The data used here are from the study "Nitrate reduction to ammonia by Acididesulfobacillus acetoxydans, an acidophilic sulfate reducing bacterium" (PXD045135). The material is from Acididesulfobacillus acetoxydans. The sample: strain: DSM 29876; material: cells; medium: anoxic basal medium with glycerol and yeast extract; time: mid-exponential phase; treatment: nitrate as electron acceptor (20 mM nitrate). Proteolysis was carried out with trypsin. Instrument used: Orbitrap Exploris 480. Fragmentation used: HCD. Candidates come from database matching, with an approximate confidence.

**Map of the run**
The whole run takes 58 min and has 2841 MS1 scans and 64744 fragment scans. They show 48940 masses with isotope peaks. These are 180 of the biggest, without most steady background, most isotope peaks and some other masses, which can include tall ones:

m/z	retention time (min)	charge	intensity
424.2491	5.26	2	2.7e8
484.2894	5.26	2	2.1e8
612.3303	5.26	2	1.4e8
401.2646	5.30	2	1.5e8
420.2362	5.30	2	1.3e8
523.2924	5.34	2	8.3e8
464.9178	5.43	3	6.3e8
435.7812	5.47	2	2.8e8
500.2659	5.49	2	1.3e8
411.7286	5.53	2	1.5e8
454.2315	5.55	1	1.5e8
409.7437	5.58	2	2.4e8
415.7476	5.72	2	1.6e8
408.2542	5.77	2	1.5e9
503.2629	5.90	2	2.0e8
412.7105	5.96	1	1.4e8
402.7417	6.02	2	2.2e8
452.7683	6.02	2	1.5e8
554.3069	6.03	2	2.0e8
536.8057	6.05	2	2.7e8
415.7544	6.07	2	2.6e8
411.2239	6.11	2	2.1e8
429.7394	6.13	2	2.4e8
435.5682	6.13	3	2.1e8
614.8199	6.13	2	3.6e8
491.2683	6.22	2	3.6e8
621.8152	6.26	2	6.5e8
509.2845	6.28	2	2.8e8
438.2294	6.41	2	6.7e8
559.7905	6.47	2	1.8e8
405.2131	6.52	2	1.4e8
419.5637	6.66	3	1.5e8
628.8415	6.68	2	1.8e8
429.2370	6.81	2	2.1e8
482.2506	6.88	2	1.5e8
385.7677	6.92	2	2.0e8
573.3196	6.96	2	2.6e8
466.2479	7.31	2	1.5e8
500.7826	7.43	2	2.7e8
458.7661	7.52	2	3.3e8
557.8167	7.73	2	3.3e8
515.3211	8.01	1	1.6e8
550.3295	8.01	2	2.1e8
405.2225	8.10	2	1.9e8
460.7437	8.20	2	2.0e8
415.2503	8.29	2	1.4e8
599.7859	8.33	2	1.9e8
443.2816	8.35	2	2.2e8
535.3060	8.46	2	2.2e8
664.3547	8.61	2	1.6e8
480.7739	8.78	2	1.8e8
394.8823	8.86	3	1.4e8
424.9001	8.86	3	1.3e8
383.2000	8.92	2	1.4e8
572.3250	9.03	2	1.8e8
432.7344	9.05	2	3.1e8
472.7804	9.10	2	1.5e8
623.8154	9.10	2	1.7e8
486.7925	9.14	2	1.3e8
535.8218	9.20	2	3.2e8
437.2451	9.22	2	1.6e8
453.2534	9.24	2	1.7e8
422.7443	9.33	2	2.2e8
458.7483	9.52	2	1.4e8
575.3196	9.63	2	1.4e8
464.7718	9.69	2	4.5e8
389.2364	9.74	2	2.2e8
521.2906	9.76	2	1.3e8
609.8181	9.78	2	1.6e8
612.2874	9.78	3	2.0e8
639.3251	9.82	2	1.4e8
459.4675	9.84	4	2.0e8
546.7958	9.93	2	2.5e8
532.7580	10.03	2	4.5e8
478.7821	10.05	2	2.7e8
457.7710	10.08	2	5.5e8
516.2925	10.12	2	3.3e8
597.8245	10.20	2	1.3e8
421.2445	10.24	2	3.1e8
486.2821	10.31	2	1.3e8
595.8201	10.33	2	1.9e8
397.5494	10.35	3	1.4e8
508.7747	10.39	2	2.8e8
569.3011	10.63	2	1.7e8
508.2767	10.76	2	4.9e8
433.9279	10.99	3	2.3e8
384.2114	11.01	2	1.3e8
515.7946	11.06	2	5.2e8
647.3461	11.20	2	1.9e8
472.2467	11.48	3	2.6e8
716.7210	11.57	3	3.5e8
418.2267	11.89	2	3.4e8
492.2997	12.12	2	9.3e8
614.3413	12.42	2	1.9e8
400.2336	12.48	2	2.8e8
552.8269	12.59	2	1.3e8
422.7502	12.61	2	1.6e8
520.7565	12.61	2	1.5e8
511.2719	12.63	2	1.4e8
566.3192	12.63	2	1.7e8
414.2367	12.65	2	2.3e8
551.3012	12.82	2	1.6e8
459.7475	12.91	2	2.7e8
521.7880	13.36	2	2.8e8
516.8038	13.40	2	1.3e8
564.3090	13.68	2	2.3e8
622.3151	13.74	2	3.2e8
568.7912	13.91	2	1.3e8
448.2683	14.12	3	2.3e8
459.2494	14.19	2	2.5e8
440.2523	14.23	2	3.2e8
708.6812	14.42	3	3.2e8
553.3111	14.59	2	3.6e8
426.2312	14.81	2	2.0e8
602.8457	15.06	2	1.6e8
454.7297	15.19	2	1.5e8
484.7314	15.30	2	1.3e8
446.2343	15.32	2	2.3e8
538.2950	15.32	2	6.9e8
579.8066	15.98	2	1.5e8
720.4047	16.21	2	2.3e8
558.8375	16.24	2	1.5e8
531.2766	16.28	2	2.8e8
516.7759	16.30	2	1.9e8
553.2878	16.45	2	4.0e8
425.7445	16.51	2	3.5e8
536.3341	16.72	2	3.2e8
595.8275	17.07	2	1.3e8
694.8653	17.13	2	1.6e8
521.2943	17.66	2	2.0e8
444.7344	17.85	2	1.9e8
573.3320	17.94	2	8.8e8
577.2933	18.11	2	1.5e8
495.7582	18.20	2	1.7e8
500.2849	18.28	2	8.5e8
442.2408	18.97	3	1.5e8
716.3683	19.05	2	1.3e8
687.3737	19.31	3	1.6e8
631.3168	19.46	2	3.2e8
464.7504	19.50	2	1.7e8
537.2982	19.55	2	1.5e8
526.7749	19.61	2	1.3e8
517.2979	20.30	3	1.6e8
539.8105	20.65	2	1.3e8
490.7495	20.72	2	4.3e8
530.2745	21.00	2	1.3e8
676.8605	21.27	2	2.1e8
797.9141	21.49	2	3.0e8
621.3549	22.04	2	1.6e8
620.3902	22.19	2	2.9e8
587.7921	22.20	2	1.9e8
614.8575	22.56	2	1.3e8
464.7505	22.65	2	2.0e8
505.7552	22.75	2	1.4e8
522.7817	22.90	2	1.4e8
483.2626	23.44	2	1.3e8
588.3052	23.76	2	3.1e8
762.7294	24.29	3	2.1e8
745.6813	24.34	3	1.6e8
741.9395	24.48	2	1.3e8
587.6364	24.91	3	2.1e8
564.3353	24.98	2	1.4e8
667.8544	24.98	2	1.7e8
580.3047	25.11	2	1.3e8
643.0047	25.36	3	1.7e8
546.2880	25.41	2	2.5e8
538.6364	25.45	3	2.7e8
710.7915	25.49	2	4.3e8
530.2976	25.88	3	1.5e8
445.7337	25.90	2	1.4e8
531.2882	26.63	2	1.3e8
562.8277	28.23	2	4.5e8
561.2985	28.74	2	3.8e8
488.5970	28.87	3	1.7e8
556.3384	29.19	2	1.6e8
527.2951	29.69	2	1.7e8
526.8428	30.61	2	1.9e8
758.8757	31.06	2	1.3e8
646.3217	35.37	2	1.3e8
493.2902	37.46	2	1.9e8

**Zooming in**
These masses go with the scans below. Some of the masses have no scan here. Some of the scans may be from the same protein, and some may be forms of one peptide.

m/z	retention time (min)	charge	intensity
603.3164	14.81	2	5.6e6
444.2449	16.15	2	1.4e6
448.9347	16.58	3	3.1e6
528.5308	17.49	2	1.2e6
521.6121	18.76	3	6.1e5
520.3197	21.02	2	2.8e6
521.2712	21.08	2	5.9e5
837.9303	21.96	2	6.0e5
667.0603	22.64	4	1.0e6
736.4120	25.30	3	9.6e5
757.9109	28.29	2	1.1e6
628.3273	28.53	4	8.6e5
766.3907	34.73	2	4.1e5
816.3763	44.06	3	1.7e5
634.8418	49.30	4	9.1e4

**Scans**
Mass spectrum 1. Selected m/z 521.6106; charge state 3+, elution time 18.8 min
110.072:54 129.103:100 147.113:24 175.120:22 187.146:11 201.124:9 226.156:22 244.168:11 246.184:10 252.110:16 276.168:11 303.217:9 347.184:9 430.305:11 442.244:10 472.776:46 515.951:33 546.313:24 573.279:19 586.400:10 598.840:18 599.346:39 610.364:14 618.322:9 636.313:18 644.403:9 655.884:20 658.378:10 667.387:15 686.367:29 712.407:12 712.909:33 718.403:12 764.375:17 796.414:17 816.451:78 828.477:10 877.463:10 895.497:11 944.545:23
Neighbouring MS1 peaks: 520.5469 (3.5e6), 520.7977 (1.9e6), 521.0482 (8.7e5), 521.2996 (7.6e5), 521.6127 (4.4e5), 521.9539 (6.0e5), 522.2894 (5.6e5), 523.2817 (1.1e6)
Assignment: RVGEMIIQSMDKR (confidence 99%)
Assignments:
175.120 → y1
303.217 → y2
442.244 → b4
573.279 → b5
636.313 → y5
658.378 → a6
686.367 → b6
764.375 → y6
877.463 → y7

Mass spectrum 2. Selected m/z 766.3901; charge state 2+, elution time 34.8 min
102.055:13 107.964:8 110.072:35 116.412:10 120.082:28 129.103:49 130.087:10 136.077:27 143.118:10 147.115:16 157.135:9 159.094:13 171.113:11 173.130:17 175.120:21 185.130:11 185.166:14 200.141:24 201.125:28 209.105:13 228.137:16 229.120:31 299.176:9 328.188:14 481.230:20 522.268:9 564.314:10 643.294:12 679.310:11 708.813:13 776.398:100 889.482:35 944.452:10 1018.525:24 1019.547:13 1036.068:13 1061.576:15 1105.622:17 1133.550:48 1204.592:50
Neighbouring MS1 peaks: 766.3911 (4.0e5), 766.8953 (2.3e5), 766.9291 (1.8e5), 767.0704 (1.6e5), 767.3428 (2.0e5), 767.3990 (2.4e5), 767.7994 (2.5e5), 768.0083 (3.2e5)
Assignment: LDVADELPDEFIR (confidence 99%)
Assignments:
102.055 → immonium E
120.082 → immonium F
143.118 → int. VA-CO
171.113 → int. VA
175.120 → y1
201.125 → a2
229.120 → b2
328.188 → b3
564.314 → y4
643.294 → b6
776.398 → y6
889.482 → y7
1018.525 → y8
1133.550 → y9
1204.592 → y10

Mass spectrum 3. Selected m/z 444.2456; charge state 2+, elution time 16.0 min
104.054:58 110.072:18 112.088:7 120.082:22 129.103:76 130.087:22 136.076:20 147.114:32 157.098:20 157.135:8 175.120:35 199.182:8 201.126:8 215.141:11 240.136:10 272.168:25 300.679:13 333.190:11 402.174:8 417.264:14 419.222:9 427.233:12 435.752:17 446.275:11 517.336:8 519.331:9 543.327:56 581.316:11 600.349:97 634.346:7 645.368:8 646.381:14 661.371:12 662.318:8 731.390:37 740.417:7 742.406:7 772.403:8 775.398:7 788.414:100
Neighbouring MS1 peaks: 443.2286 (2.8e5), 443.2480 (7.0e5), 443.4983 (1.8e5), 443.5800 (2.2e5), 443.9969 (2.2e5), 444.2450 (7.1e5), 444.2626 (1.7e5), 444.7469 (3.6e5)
Assignment: VGMGPLSAR (confidence 99%)
Assignments:
104.054 → immonium M
112.088 → immonium R-NH3
129.103 → a2
157.098 → b2
175.120 → y1
201.126 → int. LS
272.168 → y5 2+
300.679 → y6 2+
333.190 → y3
446.275 → y4
543.327 → y5
600.349 → y6
731.390 → y7
788.414 → y8

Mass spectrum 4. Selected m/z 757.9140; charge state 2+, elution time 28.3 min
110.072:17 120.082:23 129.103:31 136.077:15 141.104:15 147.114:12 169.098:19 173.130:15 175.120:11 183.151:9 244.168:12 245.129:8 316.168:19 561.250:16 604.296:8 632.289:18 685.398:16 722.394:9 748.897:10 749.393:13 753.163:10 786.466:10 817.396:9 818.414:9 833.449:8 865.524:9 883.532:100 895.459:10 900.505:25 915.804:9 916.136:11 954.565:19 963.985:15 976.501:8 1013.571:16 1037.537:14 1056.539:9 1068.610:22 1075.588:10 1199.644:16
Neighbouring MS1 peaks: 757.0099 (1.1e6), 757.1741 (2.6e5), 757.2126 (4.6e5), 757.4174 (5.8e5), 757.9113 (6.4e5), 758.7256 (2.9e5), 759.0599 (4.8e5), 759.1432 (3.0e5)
Assignment: APFMNAPPGISSVVK (confidence 99%)
Assignments:
120.082 → immonium F
129.103 → y1-H2O
141.104 → a2
147.114 → y1
169.098 → b2
245.129 → int. PF
316.168 → b3
561.250 → b5
604.296 → a6
632.289 → b6
722.394 → y14 2+
748.897 → precursor-H2O 2+
749.393 → precursor-NH3 2+
786.466 → y8
865.524 → y9-H2O
883.532 → y9
954.565 → y10
1068.610 → y11
1199.644 → y12

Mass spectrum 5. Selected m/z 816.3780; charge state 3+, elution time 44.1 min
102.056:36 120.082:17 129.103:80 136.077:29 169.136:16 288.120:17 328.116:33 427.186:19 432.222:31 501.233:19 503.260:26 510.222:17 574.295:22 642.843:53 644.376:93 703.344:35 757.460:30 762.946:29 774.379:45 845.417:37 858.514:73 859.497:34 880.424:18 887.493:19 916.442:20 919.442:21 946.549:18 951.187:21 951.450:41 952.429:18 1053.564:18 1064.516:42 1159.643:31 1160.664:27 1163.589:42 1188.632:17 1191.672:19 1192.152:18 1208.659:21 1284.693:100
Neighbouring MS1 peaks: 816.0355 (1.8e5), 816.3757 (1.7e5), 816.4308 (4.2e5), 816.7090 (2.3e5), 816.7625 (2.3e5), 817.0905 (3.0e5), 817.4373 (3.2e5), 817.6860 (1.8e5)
Assignment: SEAAAAGEWVTEAEEAAAEAAGAER (confidence 90%)
Assignments:
102.056 → immonium E
288.120 → b3
432.222 → y4
501.233 → b6
503.260 → y5
574.295 → y6
703.344 → y7
774.379 → y8
845.417 → y9
Looks chimeric with: AKEYMEAGALVPDDVTIGIVAER, 3+, precursor 816.43. Ions: y6 644.376, y7 757.460, y8 858.514, b10 1064.516, b11 1163.589, y12 1284.693

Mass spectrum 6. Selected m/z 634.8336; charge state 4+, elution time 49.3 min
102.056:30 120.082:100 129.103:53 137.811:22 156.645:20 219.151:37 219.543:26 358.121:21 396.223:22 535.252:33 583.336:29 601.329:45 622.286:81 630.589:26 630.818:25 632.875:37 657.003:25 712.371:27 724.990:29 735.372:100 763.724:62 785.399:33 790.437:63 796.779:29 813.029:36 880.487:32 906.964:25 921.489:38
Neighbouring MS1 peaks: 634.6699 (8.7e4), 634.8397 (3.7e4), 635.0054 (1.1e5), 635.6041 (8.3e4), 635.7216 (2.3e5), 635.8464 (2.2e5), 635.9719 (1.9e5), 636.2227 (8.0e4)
Assignment: no peptide assigned

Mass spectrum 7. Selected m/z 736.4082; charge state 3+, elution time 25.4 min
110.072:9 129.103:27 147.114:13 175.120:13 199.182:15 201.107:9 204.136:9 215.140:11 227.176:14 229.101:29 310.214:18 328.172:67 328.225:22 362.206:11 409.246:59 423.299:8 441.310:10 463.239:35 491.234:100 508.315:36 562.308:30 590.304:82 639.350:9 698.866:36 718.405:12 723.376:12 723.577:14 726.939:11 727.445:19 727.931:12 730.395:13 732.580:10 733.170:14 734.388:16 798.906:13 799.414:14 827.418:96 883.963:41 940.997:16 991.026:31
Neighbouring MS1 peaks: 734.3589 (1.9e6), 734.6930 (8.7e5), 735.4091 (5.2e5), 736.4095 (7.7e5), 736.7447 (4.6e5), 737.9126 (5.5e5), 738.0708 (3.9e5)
Assignment: ILTLLGEAPPEEGLADREKR (confidence 90%)
Assignments:
175.120 → y1
199.182 → a2
227.176 → b2
310.214 → b3-H2O
328.225 → b3
423.299 → b4-H2O
441.310 → b4
698.866 → y12 2+
734.388 → y13 2+
798.906 → y14 2+
799.414 → y14 2+ M+1
827.418 → y15 2+
883.963 → y16 2+
991.026 → y18 2+

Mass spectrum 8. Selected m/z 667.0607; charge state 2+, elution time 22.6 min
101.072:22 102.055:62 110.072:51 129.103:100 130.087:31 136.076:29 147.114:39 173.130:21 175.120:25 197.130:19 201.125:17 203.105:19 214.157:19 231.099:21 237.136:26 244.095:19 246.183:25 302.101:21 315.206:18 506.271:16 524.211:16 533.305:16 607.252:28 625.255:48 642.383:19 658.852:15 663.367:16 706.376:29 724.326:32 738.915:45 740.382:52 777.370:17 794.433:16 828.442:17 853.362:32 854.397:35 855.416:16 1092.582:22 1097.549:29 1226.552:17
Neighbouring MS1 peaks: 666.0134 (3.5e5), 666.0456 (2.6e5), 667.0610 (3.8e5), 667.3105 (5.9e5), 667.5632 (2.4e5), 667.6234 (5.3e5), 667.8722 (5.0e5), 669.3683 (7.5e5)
Assignment: no reliable match

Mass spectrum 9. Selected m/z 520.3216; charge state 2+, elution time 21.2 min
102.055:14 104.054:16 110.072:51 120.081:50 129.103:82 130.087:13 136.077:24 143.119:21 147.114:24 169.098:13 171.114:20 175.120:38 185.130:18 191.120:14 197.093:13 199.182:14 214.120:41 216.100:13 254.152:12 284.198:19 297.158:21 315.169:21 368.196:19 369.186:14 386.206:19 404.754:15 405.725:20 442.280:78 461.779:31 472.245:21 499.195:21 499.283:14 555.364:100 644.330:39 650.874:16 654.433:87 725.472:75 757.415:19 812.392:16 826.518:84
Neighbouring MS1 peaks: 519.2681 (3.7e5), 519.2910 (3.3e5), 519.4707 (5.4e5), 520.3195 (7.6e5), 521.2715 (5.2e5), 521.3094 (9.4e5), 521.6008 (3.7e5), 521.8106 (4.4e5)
Assignment: VNTAVLPLGR (confidence 99%)
Assignments:
143.119 → int. AV-CO
171.114 → int. AV
175.120 → y1
197.093 → b2-NH3
214.120 → b2
216.100 → int. NT
284.198 → int. AVL
297.158 → b3-H2O
315.169 → b3
368.196 → b4-H2O
386.206 → b4
404.754 → y8-H2O 2+
442.280 → y4
461.779 → y9-H2O 2+
555.364 → y5
654.433 → y6
725.472 → y7
826.518 → y8

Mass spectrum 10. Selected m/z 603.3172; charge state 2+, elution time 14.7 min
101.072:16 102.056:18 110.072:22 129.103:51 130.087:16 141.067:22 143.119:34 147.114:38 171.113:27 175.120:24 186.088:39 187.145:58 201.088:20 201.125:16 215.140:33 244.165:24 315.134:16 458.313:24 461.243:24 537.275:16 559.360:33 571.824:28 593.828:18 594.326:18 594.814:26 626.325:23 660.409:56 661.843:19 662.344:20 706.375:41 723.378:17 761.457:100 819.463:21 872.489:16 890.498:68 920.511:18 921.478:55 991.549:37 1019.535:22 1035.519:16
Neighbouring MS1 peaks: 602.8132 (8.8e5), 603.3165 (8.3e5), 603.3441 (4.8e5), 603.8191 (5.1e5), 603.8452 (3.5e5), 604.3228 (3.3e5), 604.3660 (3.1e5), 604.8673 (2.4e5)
Assignment: AVNPTSVMGTTK (confidence 90%)
Assignments:
129.103 → y1-H2O
130.087 → y1-NH3
143.119 → a2
147.114 → y1
171.113 → b2
461.243 → y9 2+
537.275 → y5
723.378 → y7
921.478 → y9
1035.519 → y10
Looks chimeric with: GGAEETTTGILR, 2+, precursor 602.81. Ions: y1 175.120, b3 186.088, b4 315.134, y4 458.313, y5 559.360, y6 660.409, y7 761.457, y8 890.498

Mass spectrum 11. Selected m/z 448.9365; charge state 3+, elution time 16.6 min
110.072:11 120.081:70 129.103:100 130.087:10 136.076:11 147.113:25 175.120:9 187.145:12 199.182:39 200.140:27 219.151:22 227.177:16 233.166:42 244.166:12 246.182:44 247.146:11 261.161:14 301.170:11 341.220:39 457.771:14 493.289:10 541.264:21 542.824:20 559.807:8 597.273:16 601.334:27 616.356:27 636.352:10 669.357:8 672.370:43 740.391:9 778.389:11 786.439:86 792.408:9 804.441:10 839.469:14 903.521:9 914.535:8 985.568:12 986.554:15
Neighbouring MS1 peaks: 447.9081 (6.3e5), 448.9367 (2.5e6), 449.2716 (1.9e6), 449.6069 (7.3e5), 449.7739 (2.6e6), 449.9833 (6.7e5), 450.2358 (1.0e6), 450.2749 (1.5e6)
Assignment: IFVAKPNTIDVK (confidence 99%)
Assignments:
120.081 → immonium F
129.103 → y1-H2O
130.087 → y1-NH3
147.113 → y1
200.140 → int. AK
219.151 → int. FV-CO
233.166 → a2
246.182 → y2
247.146 → int. FV
261.161 → b2
457.771 → y8 2+
493.289 → y9 2+
541.264 → int. PNTID
542.824 → y10 2+
616.356 → y11 2+
786.439 → y7
914.535 → y8
985.568 → y9

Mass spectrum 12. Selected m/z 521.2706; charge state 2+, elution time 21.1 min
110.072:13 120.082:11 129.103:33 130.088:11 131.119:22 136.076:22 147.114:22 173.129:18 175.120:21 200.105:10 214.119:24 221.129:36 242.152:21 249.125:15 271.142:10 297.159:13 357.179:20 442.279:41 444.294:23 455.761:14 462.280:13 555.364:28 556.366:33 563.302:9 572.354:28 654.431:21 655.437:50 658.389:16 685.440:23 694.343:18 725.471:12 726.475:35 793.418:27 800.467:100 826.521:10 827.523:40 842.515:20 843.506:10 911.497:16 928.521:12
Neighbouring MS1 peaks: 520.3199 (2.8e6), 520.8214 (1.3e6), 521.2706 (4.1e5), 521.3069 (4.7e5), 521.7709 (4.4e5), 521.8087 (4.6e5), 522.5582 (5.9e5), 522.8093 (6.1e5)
Assignment: TFVMISTDK (confidence 99%)
Assignments:
120.082 → immonium F
129.103 → y1-H2O
130.088 → y1-NH3
147.114 → y1
221.129 → a2
249.125 → b2
563.302 → y5
694.343 → y6
793.418 → y7
Looks chimeric with: VNTAVLPLGR, 2+, precursor 520.32. Ions: y1 175.120, b2 214.119, y4 442.279, y5 555.364, y6 654.431, y7 725.471, y8 826.521

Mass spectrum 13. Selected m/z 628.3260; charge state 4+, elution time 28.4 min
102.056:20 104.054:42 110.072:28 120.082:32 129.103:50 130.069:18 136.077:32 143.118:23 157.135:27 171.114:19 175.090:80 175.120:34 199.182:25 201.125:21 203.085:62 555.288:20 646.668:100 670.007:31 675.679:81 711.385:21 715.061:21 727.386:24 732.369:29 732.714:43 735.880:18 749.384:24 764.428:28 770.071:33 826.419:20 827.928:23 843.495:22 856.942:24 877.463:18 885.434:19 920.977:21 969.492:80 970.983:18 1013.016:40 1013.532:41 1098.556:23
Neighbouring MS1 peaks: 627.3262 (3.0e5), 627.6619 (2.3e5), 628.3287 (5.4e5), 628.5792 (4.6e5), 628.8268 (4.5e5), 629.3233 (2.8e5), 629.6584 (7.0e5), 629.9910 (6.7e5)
Assignment: MALGLSPQEAMKEVAKDYGTSKR (confidence 90%)
Assignments:
102.056 → immonium E
104.054 → immonium M
136.077 → immonium Y
143.118 → int. LG-CO
171.114 → int. LG
175.090 → a2
175.120 → y1
201.125 → int. LS
203.085 → b2
555.288 → b6-H2O
646.668 → y17 3+
675.679 → y18 3+
711.385 → y6
732.369 → y20 3+
770.071 → y21 3+
826.419 → y7
856.942 → y15 2+
920.977 → y16 2+
969.492 → y17 2+
1013.016 → y18 2+

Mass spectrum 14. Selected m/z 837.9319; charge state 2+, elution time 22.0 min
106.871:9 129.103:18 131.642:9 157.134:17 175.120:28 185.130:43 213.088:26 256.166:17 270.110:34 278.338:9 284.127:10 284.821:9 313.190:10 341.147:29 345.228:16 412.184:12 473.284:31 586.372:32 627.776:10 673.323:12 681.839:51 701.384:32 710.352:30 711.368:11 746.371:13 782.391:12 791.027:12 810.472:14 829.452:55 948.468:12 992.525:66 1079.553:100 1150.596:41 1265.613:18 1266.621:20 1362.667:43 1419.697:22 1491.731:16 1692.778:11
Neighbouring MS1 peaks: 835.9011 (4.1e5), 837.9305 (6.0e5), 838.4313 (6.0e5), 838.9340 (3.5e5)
Assignment: LAAGPDASYQDIQAVR (confidence 99%)
Assignments:
157.134 → a2
175.120 → y1
185.130 → b2
213.088 → int. PD
256.166 → b3
270.110 → int. GPD
284.127 → int. PDA
313.190 → b4
341.147 → int. AGPD
345.228 → y3
473.284 → y4
586.372 → y5
673.323 → y12-NH3 2+
681.839 → y12 2+
710.352 → y13 2+
829.452 → y7
992.525 → y8
1079.553 → y9
1150.596 → y10
1265.613 → y11
1266.621 → y11 M+1
1362.667 → y12
1419.697 → y13

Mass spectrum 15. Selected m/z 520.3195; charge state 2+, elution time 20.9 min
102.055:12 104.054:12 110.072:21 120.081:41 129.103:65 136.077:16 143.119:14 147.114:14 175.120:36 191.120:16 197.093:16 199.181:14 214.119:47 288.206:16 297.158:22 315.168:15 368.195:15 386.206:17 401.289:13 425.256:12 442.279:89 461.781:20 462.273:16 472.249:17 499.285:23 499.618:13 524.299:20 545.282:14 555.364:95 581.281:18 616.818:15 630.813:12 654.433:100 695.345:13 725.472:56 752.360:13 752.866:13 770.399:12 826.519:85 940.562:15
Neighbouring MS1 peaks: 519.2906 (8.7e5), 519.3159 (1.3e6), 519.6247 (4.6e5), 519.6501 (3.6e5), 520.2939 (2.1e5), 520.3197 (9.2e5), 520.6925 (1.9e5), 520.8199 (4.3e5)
Same precursor as scan 9 and at about the same time. Recurring here: that scan's b3, b4, y1, y4, y5, y6, y7 and y8.
Assignment: VNTAVLPLGR (confidence 99%)
Assignments:
175.120 → y1
197.093 → b2-NH3
214.119 → b2
297.158 → b3-H2O
315.168 → b3
368.195 → b4-H2O
386.206 → b4
425.256 → y4-NH3
442.279 → y4
461.781 → y9-H2O 2+
462.273 → y9-NH3 2+
555.364 → y5
654.433 → y6
725.472 → y7
826.519 → y8
940.562 → y9

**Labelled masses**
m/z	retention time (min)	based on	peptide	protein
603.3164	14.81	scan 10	AVNPTSVMGTTK	Capsular polysaccharide biosynthesis protein CapD (A0A8S0W1N8)
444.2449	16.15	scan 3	VGMGPLSAR	Amylopullulanase (A0A8S0X6R7)
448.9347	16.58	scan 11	IFVAKPNTIDVK	Capsular polysaccharide biosynthesis protein CapD (A0A8S0W1N8)
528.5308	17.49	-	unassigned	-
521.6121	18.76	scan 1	RVGEMIIQSMDKR	Capsular polysaccharide biosynthesis protein CapD (A0A8S0W1N8)
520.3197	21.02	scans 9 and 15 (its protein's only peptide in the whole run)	VNTAVLPLGR	Methylmalonyl-CoA epimerase (A0A8S0X5N3) (rests on one peptide)
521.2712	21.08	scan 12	TFVMISTDK	Capsular polysaccharide biosynthesis protein CapD (A0A8S0W1N8)
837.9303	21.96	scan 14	LAAGPDASYQDIQAVR	Glutathione transport system permease protein GsiC (A0A8S0Y2P4)
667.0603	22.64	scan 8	unassigned	-
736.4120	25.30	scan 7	ILTLLGEAPPEEGLADREKR	Amylopullulanase (A0A8S0X6R7)
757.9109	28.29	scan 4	APFMNAPPGISSVVK	Translation elongation factor EF1B/ribosomal protein S6 (A0A8S0WG42)
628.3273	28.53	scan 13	MALGLSPQEAMKEVAKDYGTSKR	rsmI
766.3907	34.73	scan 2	LDVADELPDEFIR	Amylopullulanase (A0A8S0X6R7)
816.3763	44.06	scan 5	SEAAAAGEWVTEAEEAAAEAAGAER	Amylopullulanase (A0A8S0X6R7)
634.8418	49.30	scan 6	unassigned	-

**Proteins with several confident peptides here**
- Scans 1, 10, 11 and 12: 4 peptides of Capsular polysaccharide biosynthesis protein CapD (DEACI_0264, A0A8S0W1N8). These scans cover residues 400-433 and 562-573 of its 623 residues.
- Scans 2, 3, 5 and 7: 4 peptides of Amylopullulanase (DEACI_0811, A0A8S0X6R7). These scans cover residues 64-88, 502-514, 611-630 and 780-788 of its 809 residues.